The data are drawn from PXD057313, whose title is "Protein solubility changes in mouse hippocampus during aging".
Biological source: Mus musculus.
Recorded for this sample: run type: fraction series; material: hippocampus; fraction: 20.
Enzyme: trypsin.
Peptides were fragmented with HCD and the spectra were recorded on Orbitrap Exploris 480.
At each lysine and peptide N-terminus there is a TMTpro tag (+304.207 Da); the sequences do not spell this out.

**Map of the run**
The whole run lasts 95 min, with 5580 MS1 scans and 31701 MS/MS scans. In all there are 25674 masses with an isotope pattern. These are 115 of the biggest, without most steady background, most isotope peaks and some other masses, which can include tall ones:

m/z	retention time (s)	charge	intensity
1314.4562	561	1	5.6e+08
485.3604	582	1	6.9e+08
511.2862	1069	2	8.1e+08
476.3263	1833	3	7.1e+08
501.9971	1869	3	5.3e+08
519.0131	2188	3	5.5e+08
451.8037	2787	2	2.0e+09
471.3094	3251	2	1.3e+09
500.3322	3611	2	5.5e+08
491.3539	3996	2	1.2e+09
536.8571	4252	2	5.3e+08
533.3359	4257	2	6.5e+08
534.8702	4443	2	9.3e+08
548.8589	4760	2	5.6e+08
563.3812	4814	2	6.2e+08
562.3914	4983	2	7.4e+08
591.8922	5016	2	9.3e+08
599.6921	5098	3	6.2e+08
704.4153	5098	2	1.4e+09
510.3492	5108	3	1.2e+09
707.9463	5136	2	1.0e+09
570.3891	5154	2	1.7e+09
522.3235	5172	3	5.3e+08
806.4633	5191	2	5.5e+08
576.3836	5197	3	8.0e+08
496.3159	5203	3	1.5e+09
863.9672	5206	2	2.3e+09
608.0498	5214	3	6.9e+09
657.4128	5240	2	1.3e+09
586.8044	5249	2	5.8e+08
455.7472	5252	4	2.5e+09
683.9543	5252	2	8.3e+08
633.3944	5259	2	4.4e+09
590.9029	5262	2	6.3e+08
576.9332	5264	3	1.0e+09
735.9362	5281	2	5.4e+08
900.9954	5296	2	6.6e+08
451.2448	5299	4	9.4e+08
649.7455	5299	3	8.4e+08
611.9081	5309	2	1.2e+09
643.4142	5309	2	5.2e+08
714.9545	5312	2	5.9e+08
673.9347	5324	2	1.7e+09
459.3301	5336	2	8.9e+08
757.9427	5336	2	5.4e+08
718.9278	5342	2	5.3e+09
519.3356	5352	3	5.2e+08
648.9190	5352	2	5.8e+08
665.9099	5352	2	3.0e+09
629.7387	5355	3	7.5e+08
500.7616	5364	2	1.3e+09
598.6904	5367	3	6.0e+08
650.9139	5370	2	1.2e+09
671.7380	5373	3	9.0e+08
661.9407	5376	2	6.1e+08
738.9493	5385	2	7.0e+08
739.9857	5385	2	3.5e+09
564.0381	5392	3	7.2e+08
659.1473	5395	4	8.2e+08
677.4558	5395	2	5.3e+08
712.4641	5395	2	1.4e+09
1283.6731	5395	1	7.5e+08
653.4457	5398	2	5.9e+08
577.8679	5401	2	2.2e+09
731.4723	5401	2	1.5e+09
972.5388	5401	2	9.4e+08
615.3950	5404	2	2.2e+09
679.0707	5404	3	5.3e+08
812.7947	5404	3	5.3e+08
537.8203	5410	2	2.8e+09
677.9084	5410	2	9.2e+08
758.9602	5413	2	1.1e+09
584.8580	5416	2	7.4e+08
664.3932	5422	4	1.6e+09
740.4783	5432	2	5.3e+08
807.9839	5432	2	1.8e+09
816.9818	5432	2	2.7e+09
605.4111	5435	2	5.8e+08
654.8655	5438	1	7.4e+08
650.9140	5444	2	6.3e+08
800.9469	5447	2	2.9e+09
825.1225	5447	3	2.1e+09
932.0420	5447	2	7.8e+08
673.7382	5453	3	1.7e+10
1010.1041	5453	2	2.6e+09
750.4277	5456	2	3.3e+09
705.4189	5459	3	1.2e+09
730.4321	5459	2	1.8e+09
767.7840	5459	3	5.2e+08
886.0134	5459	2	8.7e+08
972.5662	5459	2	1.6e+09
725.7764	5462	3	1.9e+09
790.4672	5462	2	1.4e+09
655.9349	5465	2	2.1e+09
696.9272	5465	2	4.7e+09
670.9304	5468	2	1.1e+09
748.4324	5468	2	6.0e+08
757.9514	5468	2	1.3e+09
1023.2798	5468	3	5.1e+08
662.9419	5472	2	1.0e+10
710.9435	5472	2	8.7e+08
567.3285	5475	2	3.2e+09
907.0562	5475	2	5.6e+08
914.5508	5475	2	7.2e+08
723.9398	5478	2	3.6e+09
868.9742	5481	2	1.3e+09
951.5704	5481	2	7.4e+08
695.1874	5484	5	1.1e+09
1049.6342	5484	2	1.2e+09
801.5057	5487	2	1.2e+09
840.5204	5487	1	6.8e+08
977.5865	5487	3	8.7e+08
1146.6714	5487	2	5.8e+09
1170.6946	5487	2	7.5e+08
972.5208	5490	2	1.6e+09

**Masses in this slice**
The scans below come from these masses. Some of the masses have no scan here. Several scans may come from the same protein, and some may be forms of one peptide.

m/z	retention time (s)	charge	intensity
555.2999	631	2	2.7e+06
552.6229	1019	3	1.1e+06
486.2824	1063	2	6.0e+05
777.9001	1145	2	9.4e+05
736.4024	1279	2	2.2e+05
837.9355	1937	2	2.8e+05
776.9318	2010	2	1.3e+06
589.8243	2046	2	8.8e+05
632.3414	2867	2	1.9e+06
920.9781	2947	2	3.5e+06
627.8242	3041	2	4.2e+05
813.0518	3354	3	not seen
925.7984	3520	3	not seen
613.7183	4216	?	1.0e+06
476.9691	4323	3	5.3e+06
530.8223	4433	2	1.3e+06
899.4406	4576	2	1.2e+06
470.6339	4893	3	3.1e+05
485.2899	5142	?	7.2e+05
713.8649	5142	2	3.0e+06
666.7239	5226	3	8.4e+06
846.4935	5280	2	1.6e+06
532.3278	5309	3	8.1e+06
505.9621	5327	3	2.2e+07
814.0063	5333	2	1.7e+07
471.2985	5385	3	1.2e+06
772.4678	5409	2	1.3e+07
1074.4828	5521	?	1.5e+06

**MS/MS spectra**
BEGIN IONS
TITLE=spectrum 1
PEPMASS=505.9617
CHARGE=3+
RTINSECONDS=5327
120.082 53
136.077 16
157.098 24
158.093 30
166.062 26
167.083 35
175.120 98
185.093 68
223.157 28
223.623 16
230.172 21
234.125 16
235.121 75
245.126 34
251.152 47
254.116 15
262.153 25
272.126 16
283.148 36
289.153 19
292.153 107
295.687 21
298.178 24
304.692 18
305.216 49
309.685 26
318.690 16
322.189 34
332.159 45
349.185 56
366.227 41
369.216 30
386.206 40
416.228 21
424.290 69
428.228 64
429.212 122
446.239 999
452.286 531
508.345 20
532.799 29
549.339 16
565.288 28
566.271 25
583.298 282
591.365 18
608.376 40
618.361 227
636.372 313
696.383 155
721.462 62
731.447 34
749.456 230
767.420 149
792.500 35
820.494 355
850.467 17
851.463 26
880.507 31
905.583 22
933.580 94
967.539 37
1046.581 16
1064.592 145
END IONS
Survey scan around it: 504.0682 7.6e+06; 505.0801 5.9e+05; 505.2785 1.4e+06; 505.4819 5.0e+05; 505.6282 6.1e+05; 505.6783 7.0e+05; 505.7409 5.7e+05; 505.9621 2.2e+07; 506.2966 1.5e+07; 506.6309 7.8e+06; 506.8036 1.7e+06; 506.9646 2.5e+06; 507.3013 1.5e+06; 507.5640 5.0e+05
Explained peaks:
ion	m/z
y1	175.120
y2	262.153
y3	349.185
y4	446.239
y4^2+	223.623
y5	583.298
y5^2+	292.153
y6	696.383
y7	767.420
y8	880.507
y9	967.539
y10	1064.592
y10^2+	532.799
b1	452.286
b2	549.339
b3	636.372
b4	749.456
b5	820.494
b6	933.580
y1-NH3	158.093
y2-NH3	245.126
y3-NH3	332.159
y4-H2O	428.228
y4-NH3	429.212
y5-H2O	565.288
y5-NH3	566.271
y5-H2O^2+	283.148
y10-H2O	1046.581
b3-H2O	618.361
b4-H2O	731.447
a1	424.290
a3	608.376
a4	721.462
a5	792.500
a6	905.583
int PS-CO	157.098
int PS-H2O	167.083
int PS	185.093
int LH-CO	223.157
int HP	235.121
int LH	251.152
int PSS-H2O	254.116
int PSS	272.126
int PSL	298.178
int ALH	322.189
int PSLA	369.216
imm. F	120.082
whole tag	305.216
Candidate peptides:
  FPSLALHPSSR (high)

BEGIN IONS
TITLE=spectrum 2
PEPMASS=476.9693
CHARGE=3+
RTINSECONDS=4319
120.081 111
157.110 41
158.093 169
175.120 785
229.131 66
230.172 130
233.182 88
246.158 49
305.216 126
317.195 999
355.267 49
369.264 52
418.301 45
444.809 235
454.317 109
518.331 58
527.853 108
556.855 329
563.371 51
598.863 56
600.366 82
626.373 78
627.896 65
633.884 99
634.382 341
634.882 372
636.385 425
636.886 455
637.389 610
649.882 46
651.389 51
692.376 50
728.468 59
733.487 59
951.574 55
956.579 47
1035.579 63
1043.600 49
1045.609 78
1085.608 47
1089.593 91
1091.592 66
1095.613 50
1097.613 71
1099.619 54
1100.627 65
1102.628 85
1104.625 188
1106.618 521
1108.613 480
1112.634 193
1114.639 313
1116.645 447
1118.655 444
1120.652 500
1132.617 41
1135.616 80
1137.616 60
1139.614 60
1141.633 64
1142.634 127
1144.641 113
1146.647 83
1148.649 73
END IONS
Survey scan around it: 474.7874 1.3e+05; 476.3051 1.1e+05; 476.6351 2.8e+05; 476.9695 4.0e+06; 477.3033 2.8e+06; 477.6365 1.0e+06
Explained peaks:
ion	m/z
y1	175.120
y2	246.158
y3	317.195
y6	692.376
b1^2+	369.264
b4^2+	556.855
b6^2+	627.896
y1-H2O	157.110
y1-NH3	158.093
y2-NH3	229.131
imm. F	120.081
whole tag	305.216
Candidate peptides:
  KFLDAAR (fairly high)

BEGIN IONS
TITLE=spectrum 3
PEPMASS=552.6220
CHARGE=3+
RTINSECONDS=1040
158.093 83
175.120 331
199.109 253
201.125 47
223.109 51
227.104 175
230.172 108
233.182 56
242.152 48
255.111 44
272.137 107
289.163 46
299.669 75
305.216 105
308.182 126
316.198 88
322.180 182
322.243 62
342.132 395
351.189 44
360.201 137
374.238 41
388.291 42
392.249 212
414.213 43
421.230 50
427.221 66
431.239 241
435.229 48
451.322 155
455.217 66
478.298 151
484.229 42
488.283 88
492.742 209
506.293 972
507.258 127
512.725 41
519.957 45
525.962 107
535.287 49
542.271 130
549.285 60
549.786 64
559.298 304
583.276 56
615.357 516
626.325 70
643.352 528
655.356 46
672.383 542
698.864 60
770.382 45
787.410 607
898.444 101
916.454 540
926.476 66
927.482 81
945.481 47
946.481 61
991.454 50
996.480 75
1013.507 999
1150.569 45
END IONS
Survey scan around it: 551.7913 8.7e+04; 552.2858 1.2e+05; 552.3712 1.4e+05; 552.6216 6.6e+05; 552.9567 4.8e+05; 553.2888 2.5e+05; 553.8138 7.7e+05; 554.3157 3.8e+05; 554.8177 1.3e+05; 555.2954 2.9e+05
Explained peaks:
ion	m/z
y1	175.120
y2	289.163
y3	360.201
y4	431.239
y5	559.298
y6	672.383
y7	787.410
y8	916.454
y9	1013.507
y9^2+	507.258
y10	1150.569
b1	392.249
b2	506.293
b3	643.352
b3^2+	322.180
b5^2+	435.229
b6^2+	492.742
b7^2+	549.285
y1-NH3	158.093
y2-NH3	272.137
y4-NH3	414.213
y5-NH3	542.271
y6-NH3	655.356
y7-NH3	770.382
y8-H2O	898.444
y9-NH3	996.480
b2-H2O	488.283
b3-NH3	626.325
b6-NH3^2+	484.229
a2	478.298
a3	615.357
int PE-CO	199.109
int PE	227.104
int LQ	242.152
int PED	342.132
int PEDL	455.217
int PEDLQ	583.276
whole tag	305.216
b7^2+ isotope	549.786
Candidate peptides:
  SNHPEDLQAANR (high)

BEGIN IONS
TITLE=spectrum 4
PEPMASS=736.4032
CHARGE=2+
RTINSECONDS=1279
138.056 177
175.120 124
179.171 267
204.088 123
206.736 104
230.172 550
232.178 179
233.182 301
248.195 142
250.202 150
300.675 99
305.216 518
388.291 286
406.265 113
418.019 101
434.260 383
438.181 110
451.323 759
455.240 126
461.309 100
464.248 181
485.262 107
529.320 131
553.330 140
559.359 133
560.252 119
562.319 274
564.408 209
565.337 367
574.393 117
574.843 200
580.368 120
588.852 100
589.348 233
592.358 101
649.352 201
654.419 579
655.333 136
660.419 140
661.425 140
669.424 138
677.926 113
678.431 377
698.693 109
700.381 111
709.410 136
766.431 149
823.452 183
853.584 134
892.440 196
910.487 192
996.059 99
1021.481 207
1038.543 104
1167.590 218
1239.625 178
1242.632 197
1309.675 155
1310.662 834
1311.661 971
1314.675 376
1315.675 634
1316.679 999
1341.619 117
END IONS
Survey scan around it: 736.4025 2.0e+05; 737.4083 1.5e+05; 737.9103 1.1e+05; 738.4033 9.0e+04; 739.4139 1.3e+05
Explained peaks:
ion	m/z
y1	451.323
y2	580.368
y3	709.410
y4	766.431
y5	823.452
y6	910.487
y7	1038.543
b1	434.260
b2	562.319
b3	649.352
b6	892.440
b7	1021.481
a1	406.265
whole tag	305.216
Candidate peptides:
  EQSGGEEK (high)

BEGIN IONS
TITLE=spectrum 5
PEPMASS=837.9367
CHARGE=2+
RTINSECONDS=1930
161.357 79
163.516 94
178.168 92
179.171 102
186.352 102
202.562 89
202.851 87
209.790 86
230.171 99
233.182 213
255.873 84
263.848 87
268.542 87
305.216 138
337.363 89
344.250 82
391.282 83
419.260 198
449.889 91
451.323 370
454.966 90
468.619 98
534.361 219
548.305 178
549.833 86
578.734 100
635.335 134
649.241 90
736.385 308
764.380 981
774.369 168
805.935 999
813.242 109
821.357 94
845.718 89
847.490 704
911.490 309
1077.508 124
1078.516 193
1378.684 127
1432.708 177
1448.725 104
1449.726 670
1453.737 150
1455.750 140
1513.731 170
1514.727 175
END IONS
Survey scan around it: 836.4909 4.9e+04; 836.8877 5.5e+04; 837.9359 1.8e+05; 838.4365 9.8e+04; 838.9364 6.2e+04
Explained peaks:
ion	m/z
y1	451.323
y5	911.490
b1	419.260
b2	548.305
b3	635.335
b4	764.380
b7	1077.508
y2-CH4SO	534.361
y5-CH4SO	847.490
a4	736.385
precursor-CH4SO^2+	805.935
whole tag	305.216
Candidate peptides:
  NESEPSEM(ox)K (high)

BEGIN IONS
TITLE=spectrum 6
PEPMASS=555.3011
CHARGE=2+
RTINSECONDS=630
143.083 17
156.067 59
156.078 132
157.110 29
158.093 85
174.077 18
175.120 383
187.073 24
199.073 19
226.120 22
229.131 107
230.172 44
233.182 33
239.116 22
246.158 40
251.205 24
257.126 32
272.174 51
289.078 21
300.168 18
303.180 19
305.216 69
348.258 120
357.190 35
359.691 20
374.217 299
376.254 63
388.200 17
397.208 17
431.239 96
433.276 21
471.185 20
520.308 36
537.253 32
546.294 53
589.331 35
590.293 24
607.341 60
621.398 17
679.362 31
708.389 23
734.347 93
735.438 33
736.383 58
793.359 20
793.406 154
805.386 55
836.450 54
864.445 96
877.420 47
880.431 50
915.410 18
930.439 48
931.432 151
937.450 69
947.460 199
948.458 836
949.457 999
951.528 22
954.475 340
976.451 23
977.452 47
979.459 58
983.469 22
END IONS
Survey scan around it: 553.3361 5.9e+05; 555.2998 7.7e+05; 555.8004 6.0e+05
Explained peaks:
ion	m/z
y1	175.120
y2	246.158
y4	374.217
y6	590.293
y8	734.347
b1	376.254
b2	433.276
b3	520.308
b4	607.341
b5	736.383
b6	793.406
b7	864.445
y1-H2O	157.110
y1-NH3	158.093
y2-NH3	229.131
y3-NH3	300.168
y4-NH3	357.190
b4-H2O	589.331
a1	348.258
a5	708.389
a7	836.450
precursor-H2O^2+	546.294
whole tag	305.216
Candidate peptides:
  AGSSEGAAR (high)

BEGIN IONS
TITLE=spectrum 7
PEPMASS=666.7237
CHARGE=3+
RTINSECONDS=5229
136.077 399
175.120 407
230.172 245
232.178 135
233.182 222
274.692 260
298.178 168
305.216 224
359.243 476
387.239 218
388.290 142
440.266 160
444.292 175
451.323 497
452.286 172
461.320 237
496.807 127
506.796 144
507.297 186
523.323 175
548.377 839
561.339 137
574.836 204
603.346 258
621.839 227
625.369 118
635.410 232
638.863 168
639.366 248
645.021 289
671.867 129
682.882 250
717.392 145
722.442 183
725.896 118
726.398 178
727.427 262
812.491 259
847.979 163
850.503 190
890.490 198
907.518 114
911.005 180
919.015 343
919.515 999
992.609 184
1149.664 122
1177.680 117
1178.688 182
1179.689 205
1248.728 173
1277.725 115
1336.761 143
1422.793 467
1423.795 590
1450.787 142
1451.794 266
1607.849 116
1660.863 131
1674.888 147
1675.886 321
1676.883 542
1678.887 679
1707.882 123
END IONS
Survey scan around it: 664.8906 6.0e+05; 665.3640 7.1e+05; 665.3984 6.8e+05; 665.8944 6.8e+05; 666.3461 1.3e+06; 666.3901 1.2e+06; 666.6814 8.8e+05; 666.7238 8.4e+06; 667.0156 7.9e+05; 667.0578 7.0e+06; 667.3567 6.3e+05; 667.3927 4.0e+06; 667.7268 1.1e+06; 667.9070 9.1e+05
Explained peaks:
ion	m/z
y1	451.323
y2	548.377
y2^2+	274.692
y3	635.410
y4	722.442
y6	850.503
b1	461.320
b4	907.518
b6^2+	574.836
b7^2+	603.346
b8^2+	638.863
b10	1450.787
b10^2+	725.896
y10-H2O	1422.793
b3-NH3	727.427
b4-NH3	890.490
imm. Y	136.077
whole tag	305.216
b8^2+ isotope	639.366
b10^2+ isotope	726.398
y10-H2O isotope	1423.795
Candidate peptides:
  RPWYIQGASSPK (high)

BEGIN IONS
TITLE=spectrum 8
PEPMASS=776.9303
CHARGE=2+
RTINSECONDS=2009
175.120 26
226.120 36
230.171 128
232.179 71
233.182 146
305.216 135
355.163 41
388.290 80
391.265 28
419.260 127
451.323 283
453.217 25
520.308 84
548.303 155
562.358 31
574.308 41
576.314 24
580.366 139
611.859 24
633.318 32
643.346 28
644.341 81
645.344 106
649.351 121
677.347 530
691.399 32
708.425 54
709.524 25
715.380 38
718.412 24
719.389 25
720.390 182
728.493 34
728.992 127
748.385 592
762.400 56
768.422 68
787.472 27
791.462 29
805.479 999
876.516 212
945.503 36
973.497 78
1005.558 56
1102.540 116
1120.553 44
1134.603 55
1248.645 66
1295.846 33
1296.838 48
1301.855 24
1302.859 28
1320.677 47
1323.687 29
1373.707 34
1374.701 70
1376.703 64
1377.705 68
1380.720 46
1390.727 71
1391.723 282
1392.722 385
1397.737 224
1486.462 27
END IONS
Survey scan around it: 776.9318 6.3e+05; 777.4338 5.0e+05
Explained peaks:
ion	m/z
y1	451.323
y2	580.366
y3	708.425
y4	805.479
y5	876.516
y6	1005.558
y7	1134.603
b1	419.260
b2	548.303
b3	677.347
b4	748.385
b6	973.497
b7	1102.540
y2-H2O	562.358
y3-NH3	691.399
y4-H2O	787.472
a1	391.265
a2	520.308
a3	649.351
a4	720.390
a6	945.503
precursor-NH3^2+	768.422
int PQ	226.120
int PQE	355.163
whole tag	305.216
Candidate peptides:
  NEEAPQEK (high)

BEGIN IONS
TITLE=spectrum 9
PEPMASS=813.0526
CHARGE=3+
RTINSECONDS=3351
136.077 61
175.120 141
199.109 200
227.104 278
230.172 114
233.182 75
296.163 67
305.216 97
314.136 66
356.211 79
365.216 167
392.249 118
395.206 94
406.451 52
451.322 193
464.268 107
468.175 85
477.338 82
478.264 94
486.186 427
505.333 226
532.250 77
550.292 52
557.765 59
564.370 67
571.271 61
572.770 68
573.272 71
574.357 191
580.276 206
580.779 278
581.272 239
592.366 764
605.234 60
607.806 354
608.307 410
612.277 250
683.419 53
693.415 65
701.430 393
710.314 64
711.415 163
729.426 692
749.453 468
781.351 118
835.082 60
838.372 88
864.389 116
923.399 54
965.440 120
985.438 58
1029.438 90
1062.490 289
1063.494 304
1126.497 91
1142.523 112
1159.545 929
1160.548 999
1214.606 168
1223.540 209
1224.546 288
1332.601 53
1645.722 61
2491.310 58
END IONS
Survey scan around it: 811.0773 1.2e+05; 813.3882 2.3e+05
Explained peaks:
ion	m/z
y1	175.120
y3	395.206
y5	581.272
y6	710.314
y7	781.351
y9	1029.438
y10	1126.497
y11	1223.540
y11^2+	612.277
y17^2+	923.399
b1	392.249
b2	505.333
b3	592.366
b4	729.426
b4^2+	365.216
b6^2+	478.264
b8^2+	550.292
b9	1214.606
b9^2+	607.806
y8-CH4SO	864.389
y9-CH4SO	965.440
y10-CH4SO	1062.490
y11-CH4SO	1159.545
y11-CH4SO^2+	580.276
b3-H2O	574.357
b4-H2O	711.415
b4-H2O^2+	356.211
a2	477.338
a3	564.370
a4	701.430
int PPT	296.163
int PES	314.136
int PESGD	486.186
imm. Y	136.077
whole tag	305.216
y11-CH4SO^2+ isotope	580.779
b9^2+ isotope	608.307
y10-CH4SO isotope	1063.494
y11-CH4SO isotope	1160.548
y11 isotope	1224.546
Candidate peptides:
  SISHPESGDPPTM(ox)AEGEGYR (high)

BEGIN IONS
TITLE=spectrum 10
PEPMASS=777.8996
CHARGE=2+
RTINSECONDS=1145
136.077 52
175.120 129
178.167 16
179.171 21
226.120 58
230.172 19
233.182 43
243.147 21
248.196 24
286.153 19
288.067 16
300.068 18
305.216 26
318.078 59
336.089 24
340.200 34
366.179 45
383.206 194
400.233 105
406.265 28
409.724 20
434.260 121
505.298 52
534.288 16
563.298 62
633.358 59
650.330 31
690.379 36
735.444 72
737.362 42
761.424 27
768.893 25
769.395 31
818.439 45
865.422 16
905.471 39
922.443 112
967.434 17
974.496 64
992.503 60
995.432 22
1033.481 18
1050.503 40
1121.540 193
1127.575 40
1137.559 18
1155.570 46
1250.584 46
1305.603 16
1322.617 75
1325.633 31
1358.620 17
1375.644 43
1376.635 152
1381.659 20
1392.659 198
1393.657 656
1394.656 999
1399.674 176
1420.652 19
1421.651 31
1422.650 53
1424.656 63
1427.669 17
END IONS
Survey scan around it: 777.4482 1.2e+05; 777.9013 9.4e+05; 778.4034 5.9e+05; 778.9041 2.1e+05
Explained peaks:
ion	m/z
y1	175.120
y3	400.233
y4	563.298
y5	650.330
y6	737.362
y7	865.422
y8	922.443
y9	1050.503
y10	1121.540
b1	434.260
b2	505.298
b3	633.358
b4	690.379
b5	818.439
b6	905.471
b7	992.503
b8	1155.570
y2-NH3	286.153
y3-NH3	383.206
y9-NH3	1033.481
b7-H2O	974.496
b8-H2O	1137.559
a1	406.265
a8	1127.575
precursor-H2O^2+	768.893
imm. Y	136.077
whole tag	305.216
precursor-H2O^2+ isotope	769.395
Candidate peptides:
  EAQGQSSYPQR (high)

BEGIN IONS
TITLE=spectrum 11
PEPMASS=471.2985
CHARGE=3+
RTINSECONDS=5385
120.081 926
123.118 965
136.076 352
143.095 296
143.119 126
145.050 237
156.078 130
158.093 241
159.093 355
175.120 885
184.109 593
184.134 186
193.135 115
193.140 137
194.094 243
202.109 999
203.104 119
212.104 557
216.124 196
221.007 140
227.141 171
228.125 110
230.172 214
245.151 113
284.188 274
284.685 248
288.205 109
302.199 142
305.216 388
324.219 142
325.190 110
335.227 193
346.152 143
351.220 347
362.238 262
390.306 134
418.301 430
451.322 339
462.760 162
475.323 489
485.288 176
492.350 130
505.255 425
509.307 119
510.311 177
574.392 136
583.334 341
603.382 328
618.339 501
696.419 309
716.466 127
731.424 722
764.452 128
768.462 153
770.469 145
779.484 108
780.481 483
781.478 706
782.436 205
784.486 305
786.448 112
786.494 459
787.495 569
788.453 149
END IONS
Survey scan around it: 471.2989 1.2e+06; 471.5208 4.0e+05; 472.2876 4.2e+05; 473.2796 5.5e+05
Explained peaks:
ion	m/z
y1	175.120
y2	288.205
y5	583.334
y6	696.419
b1	362.238
b2	475.323
b3	603.382
b4	716.466
y1-NH3	158.093
whole tag	305.216
Candidate peptides:
  GLQILGHTLR (high)

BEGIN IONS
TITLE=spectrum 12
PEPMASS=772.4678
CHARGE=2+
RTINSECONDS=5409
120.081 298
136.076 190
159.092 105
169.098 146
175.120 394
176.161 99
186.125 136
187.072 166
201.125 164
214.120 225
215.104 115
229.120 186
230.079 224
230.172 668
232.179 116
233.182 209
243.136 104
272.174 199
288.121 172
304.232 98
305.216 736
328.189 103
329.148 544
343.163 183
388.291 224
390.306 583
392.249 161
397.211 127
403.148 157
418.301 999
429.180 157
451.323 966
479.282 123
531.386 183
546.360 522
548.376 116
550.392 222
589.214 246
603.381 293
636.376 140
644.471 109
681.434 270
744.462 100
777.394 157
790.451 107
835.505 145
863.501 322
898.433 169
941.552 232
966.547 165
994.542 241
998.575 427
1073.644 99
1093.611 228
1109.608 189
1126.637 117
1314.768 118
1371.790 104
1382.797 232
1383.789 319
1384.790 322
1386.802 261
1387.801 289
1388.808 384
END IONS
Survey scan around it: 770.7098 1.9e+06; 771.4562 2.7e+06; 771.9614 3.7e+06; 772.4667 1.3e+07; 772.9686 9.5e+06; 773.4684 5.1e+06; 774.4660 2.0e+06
Explained peaks:
ion	m/z
y1	451.323
y2	550.392
y3	681.434
y5	941.552
y6	998.575
y7	1126.637
b1	418.301
b2	546.360
b3	603.381
b5	863.501
b6	994.542
b7	1093.611
y7-NH3	1109.608
a1	390.306
a5	835.505
a6	966.547
imm. Y	136.076
whole tag	305.216
Candidate peptides:
  LQGPYMVK (high)

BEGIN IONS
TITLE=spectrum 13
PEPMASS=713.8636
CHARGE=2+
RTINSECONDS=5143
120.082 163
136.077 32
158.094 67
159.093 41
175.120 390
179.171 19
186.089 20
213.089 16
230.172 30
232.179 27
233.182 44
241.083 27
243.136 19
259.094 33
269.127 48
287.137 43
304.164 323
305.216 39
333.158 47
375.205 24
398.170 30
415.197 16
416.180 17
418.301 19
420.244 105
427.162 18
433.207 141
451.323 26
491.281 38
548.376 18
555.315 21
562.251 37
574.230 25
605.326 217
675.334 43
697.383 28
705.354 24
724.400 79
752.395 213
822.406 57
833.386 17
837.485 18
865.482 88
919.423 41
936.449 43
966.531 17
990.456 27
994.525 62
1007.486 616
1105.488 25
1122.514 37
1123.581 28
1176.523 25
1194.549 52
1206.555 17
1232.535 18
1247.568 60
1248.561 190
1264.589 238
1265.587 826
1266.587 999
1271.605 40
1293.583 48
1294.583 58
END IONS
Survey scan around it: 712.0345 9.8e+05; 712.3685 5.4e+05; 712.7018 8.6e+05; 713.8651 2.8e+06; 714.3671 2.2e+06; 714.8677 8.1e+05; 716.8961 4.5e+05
Explained peaks:
ion	m/z
y1	175.120
y2	304.164
y3	433.207
y4	562.251
y5	675.334
y6	822.406
y7	936.449
y8	1007.486
b1	420.244
b2	491.281
b3	605.326
b4	752.395
b5	865.482
b6	994.525
y1-NH3	158.094
y2-NH3	287.137
y3-H2O	415.197
y3-NH3	416.180
y7-NH3	919.423
y8-NH3	990.456
a4	724.400
a5	837.485
a6	966.531
precursor-NH3^2+	705.354
int AN	186.089
int EE-H2O	241.083
int LE	243.136
int EE	259.094
int ANF	333.158
int NFL	375.205
imm. F	120.082
whole tag	305.216
Candidate peptides:
  DANFLEEER (high)

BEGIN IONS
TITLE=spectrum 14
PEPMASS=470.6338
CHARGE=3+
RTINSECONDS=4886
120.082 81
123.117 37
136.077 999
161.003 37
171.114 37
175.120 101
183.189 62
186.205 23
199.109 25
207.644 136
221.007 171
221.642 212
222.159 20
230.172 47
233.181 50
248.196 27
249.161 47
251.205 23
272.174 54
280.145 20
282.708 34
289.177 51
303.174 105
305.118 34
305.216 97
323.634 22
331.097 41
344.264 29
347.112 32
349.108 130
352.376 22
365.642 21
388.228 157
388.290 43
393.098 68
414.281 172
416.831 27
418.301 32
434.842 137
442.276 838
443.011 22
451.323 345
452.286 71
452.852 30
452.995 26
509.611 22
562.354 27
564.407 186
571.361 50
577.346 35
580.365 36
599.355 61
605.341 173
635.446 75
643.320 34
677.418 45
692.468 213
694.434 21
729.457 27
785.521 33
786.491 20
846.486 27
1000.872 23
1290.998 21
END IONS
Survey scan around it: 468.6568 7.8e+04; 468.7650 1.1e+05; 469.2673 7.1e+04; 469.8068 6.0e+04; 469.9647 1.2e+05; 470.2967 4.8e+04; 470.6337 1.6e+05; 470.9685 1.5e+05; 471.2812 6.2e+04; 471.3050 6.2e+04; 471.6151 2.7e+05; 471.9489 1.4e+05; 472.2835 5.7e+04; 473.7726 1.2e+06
Explained peaks:
ion	m/z
y1	451.323
y2	564.407
y2^2+	282.708
y3	635.446
y4	692.468
b1	442.276
b1^2+	221.642
b2	605.341
b2^2+	303.174
b4^2+	388.228
b5	846.486
a1	414.281
a2	577.346
int LG	171.114
imm. Y	136.077
whole tag	305.216
Candidate peptides:
  HYLGALK (high)

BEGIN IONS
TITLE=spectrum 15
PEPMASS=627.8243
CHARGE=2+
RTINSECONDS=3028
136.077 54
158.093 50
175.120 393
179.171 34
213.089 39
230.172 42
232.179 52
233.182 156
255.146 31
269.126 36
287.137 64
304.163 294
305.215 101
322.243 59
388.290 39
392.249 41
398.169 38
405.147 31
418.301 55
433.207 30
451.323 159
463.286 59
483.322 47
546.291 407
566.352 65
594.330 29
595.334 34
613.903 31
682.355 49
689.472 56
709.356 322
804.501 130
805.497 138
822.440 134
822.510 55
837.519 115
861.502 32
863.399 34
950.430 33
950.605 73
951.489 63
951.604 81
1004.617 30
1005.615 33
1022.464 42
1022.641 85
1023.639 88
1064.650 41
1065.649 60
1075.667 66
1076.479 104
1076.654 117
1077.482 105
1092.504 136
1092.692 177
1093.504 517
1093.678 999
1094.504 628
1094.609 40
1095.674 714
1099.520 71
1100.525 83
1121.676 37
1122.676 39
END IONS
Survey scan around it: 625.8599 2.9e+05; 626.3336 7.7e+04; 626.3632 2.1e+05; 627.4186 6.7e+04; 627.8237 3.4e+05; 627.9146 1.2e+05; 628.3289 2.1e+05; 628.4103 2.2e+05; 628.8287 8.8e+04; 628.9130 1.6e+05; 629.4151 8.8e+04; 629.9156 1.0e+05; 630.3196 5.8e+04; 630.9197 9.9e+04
Explained peaks:
ion	m/z
y1	175.120
y2	304.163
y3	433.207
y4	546.291
y7	863.399
b1	392.249
b2	463.286
b3	594.330
b4	709.356
b5	822.440
b6	951.489
y1-NH3	158.093
y2-NH3	287.137
whole tag	305.215
Candidate peptides:
  SAMDIEER (high)

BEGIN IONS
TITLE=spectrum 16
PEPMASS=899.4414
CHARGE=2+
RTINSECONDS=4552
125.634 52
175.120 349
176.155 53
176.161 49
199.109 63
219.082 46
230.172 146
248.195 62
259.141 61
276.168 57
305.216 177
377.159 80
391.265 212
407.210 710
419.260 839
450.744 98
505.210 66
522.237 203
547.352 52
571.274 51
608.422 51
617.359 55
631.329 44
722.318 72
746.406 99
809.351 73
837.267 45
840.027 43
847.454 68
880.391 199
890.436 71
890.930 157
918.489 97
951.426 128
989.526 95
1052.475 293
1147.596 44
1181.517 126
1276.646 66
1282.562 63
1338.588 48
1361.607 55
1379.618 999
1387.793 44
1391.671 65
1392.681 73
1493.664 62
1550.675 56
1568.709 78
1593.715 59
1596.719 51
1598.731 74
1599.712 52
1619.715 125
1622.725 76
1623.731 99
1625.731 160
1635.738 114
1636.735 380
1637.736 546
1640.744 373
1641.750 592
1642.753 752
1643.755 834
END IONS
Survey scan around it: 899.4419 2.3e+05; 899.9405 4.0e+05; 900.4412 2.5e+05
Explained peaks:
ion	m/z
y1	175.120
y2	276.168
y3	407.210
y4	522.237
y6	722.318
y7	809.351
y8	880.391
y9	951.426
y10	1052.475
y11	1181.517
y12	1282.562
y13	1379.618
b1	419.260
b3	617.359
b4	746.406
b5	847.454
b6	918.489
b7	989.526
b9	1147.596
b10	1276.646
b11	1391.671
y2-NH3	259.141
y4-NH3	505.210
y13-H2O	1361.607
a1	391.265
precursor-H2O^2+	890.436
precursor-NH3^2+	890.930
int PT	199.109
int PTETAA	571.274
whole tag	305.216
b11 isotope	1392.681
Candidate peptides:
  NPTETAASAEDMTR (high)

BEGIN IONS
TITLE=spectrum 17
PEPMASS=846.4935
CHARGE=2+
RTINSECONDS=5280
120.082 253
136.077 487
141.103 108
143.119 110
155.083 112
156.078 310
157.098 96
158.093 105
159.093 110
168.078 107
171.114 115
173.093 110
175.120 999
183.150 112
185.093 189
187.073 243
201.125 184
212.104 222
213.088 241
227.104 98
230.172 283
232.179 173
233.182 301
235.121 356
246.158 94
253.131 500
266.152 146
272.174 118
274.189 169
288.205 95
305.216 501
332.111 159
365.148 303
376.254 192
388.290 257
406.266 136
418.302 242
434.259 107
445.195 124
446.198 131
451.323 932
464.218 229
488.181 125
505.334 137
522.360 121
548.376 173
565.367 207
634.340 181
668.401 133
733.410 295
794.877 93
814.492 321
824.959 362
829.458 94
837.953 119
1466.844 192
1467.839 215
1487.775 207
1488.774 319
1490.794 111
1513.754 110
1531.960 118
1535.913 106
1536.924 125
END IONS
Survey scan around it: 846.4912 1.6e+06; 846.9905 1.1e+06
Explained peaks:
ion	m/z
y1	451.323
y2	565.367
b1	406.266
b2	505.334
b3	668.401
precursor-CH4SO^2+	814.492
imm. Y	136.077
whole tag	305.216
Candidate peptides:
  TVYQM(ox)ALNK (fairly high)

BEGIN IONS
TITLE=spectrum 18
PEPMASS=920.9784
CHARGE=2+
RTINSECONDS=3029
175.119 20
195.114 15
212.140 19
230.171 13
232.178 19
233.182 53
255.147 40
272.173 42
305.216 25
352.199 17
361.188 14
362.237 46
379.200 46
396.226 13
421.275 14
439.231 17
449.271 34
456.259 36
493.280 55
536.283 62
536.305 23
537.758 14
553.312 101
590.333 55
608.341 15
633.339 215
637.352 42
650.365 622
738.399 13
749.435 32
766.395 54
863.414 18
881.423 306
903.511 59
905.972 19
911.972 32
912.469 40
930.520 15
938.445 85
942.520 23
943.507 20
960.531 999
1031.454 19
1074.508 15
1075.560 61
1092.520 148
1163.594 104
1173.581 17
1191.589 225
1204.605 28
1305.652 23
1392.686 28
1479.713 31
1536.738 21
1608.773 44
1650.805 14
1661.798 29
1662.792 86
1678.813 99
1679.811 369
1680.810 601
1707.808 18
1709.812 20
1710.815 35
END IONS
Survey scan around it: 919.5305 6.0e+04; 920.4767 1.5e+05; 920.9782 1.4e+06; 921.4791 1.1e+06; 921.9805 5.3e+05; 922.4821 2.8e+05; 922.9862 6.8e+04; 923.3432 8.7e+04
Explained peaks:
ion	m/z
y1	175.119
y2	272.173
y4	456.259
y5	553.312
y6	650.365
y7	749.435
y9	903.511
y10	960.531
y11	1075.560
y12	1204.605
y13	1305.652
y14	1392.686
y15	1479.713
b1	362.237
b2	449.271
b3	536.305
b4	637.352
b5	766.395
b6	881.423
b7	938.445
b9	1092.520
b10	1191.589
y2-NH3	255.147
y4-NH3	439.231
y5-NH3	536.283
y6-NH3	633.339
y10-H2O	942.520
y10-NH3	943.507
b6-H2O	863.414
b9-H2O	1074.508
b10-H2O	1173.581
a2	421.275
a5	738.399
a10	1163.594
precursor-H2O^2+	911.972
precursor-NH3^2+	912.469
int PP	195.114
int PPPS	379.200
whole tag	305.216
Candidate peptides:
  GSSTEDGPGVPPPSPR (high)

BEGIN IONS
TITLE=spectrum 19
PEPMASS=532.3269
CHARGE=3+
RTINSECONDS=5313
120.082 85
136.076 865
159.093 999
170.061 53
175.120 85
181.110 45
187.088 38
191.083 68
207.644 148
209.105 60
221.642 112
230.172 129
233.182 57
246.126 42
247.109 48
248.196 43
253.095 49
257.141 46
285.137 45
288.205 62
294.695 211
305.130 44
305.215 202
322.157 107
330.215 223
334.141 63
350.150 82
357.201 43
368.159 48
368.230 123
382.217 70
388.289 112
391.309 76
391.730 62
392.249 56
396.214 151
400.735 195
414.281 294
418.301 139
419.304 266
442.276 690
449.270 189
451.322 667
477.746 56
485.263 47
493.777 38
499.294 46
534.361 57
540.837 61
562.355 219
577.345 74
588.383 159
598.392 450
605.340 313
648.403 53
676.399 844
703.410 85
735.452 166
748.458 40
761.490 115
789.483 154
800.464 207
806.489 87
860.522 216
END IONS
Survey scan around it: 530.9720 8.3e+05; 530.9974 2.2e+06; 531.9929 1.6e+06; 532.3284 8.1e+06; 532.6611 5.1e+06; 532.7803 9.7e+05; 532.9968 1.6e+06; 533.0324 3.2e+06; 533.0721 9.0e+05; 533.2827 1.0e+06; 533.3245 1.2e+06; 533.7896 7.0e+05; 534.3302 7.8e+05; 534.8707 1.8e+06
Explained peaks:
ion	m/z
y1	451.322
y2	598.392
y3	735.452
y3^2+	368.230
y4	806.489
b1	392.249
b2	449.270
b3	562.355
b4	676.399
b5	789.483
b6	860.522
b7^2+	499.294
a3	534.361
a4	648.403
a5	761.490
imm. F	120.082
whole tag	305.215
Candidate peptides:
  SGLNIAHFK (high)

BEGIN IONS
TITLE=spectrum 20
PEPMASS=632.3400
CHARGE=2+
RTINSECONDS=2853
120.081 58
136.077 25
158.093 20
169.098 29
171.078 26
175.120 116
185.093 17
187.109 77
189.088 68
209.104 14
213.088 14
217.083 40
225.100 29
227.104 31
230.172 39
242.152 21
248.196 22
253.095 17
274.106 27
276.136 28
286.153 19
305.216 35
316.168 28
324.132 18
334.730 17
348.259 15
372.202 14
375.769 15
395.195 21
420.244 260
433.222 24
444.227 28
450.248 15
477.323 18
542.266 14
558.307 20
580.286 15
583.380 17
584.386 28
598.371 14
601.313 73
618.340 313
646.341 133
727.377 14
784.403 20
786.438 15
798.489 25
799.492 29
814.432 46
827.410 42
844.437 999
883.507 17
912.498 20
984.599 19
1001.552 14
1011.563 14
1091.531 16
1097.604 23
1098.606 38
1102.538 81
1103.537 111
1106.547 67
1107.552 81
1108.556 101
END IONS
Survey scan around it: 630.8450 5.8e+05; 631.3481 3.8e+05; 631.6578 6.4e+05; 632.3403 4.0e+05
Explained peaks:
ion	m/z
y1	175.120
y3	450.248
y5	618.340
y7	844.437
b1	420.244
b3	646.341
b5	814.432
y1-NH3	158.093
y2-NH3	286.153
y3-NH3	433.222
y5-NH3	601.313
y7-NH3	827.410
a5	786.438
int PA	169.098
int PE	227.104
int FQ	276.136
int PAF	316.168
int PEPA	395.195
int PAFQ	444.227
int PEPAF	542.266
imm. F	120.081
whole tag	305.216
Candidate peptides:
  DPEPAFQR (fairly high)

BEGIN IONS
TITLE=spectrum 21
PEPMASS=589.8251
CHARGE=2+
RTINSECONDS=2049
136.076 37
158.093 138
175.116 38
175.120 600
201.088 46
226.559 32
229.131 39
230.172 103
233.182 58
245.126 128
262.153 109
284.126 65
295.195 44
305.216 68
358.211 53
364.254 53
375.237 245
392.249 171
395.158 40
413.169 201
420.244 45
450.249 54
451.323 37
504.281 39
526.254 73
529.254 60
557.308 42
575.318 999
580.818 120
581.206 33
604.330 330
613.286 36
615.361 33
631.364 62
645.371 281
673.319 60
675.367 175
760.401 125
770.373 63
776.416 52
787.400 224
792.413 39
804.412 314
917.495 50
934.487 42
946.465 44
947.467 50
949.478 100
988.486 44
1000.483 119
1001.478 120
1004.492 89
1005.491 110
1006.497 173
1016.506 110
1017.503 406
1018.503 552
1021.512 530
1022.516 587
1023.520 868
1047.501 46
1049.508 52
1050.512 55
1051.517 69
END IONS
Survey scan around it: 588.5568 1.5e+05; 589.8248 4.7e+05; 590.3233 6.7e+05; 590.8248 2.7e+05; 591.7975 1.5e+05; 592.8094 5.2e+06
Explained peaks:
ion	m/z
y1	175.120
y2	262.153
y3	375.237
y4	504.281
y5	575.318
y7	787.400
b1	392.249
b3	604.330
b4	675.367
b5	804.412
b6	917.495
y1-NH3	158.093
y2-NH3	245.126
y3-NH3	358.211
y5-H2O	557.308
y6-NH3	673.319
y7-NH3	770.373
a1	364.254
a5	776.416
precursor-H2O^2+	580.818
int AE	201.088
int PDA	284.126
int PDAE	413.169
int PDAEL	526.254
int PDAELS	613.286
whole tag	305.216
Candidate peptides:
  SPDAELSR (high)

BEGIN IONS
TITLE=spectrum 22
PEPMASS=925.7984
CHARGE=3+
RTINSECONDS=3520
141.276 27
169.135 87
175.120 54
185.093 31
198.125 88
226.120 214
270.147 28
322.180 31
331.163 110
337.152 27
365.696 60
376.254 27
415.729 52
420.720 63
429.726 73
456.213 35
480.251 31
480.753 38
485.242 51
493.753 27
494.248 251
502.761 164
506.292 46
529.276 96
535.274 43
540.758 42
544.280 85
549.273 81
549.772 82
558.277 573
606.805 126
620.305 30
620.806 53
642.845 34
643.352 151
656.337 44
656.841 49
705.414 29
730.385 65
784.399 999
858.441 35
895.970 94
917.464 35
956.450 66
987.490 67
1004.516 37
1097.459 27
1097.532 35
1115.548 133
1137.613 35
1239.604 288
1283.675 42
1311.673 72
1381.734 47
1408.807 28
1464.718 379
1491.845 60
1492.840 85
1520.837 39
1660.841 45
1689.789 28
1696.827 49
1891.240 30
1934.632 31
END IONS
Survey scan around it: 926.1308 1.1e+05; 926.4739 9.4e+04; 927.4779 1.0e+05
Explained peaks:
ion	m/z
y1	175.120
y4	529.276
y7	784.399
y9	956.450
y12	1239.604
y12^2+	620.305
y14	1464.718
y16	1660.841
b3	506.292
b4	643.352
b4^2+	322.180
b5	730.385
b5^2+	365.696
b6	858.441
b6^2+	429.726
b7	987.490
b7^2+	494.248
b8	1115.548
b8^2+	558.277
b9^2+	606.805
b10	1311.673
b10^2+	656.337
b6-H2O^2+	420.720
b7-H2O^2+	485.242
b8-H2O	1097.532
b8-H2O^2+	549.273
a10	1283.675
int PS	185.093
int QP-CO	198.125
int QP	226.120
int PSVGD	456.213
b8-H2O^2+ isotope	549.772
b10^2+ isotope	656.841
Candidate peptides:
  GSGHSQEQPVPQPSVGDPSAPQER (high)

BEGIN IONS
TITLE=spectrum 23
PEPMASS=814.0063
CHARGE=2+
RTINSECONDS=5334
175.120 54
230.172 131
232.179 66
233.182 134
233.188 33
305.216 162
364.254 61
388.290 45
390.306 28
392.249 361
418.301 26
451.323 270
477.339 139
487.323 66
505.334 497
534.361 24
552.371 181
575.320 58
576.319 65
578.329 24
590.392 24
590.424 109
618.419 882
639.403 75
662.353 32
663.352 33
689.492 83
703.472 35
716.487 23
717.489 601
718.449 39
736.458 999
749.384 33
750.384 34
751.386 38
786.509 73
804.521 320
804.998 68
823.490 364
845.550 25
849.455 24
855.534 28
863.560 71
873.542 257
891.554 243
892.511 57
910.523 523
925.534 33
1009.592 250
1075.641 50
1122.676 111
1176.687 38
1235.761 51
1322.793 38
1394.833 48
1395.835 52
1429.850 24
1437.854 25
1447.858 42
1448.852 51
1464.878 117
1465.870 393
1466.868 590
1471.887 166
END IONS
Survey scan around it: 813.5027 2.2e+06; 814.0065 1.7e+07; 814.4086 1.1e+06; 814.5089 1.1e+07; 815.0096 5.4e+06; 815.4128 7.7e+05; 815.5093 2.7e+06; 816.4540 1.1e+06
Explained peaks:
ion	m/z
y1	451.323
y2	552.371
y3	639.403
y4	736.458
y5	823.490
y6	910.523
y7	1009.592
y8	1122.676
y9	1235.761
b1	392.249
b2	505.334
b3	618.419
b4	717.489
b5	804.521
b6	891.554
b8	1075.641
b9	1176.687
y2-H2O	534.361
y4-H2O	718.449
y6-H2O	892.511
b2-H2O	487.323
b5-H2O	786.509
b6-H2O	873.542
a1	364.254
a2	477.339
a3	590.424
a4	689.492
a6	863.560
precursor-H2O^2+	804.998
whole tag	305.216
Candidate peptides:
  SLLVSSPSTK (high)

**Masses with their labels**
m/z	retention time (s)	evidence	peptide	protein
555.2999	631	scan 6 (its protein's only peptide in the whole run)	AGSSEGAAR	Pnma8b (rests on one peptide)
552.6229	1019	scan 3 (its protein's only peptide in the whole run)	SNHPEDLQAANR	Gga2 (rests on one peptide)
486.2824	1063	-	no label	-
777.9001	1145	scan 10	EAQGQSSYPQR	Rims2
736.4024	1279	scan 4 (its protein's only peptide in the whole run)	EQSGGEEK	Scn1a (rests on one peptide)
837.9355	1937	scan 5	NESEPSEM(ox)K	Arhgap32
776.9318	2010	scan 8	NEEAPQEK	Rims2
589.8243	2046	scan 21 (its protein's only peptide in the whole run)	SPDAELSR	Ddo (rests on one peptide)
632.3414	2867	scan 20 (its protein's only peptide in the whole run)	DPEPAFQR	Srgap2 (rests on one peptide)
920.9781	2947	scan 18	GSSTEDGPGVPPPSPR	Shank1
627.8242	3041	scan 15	SAMDIEER	Rims2
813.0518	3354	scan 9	SISHPESGDPPTM(ox)AEGEGYR	Acot11
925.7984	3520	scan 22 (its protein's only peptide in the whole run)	GSGHSQEQPVPQPSVGDPSAPQER	Caskin2 (rests on one peptide)
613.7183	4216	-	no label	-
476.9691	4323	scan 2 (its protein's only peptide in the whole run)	KFLDAAR	Rmc1 (rests on one peptide)
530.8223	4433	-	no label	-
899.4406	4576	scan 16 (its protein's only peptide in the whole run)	NPTETAASAEDMTR	Sh3bp1 (rests on one peptide)
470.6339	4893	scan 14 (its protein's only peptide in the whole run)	HYLGALK	Pigg (rests on one peptide)
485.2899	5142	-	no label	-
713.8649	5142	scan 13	DANFLEEER	Shank1
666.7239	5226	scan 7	RPWYIQGASSPK	Cacna2d2
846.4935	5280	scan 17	TVYQM(ox)ALNK	Shank1
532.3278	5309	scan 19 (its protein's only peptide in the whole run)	SGLNIAHFK	Cyp51a1 (rests on one peptide)
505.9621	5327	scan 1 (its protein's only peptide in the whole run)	FPSLALHPSSR	Inpp5j (rests on one peptide)
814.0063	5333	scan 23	SLLVSSPSTK	Arhgap32
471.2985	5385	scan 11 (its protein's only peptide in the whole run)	GLQILGHTLR	Kcna4 (rests on one peptide)
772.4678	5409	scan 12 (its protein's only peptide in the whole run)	LQGPYMVK	Elp3 (rests on one peptide)
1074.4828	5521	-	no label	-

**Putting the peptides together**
- Scans 5 and 23: 2 peptides of Rho GTPase-activating protein 32 (Arhgap32, Q811P8). These scans cover residues 587-596 and 680-688 of its 2089 residues.
- Scans 8, 10 and 15: 3 peptides of Regulating synaptic membrane exocytosis protein 2 (Rims2, Q9EQZ7). These scans cover residues 212-219, 457-467 and 1121-1128 of its 1530 residues.
- Scans 13, 17 and 18: 3 peptides of SH3 and multiple ankyrin repeat domains protein 1 (Shank1, D3YZU1). These scans cover residues 128-136, 821-829 and 1515-1530 of its 2167 residues.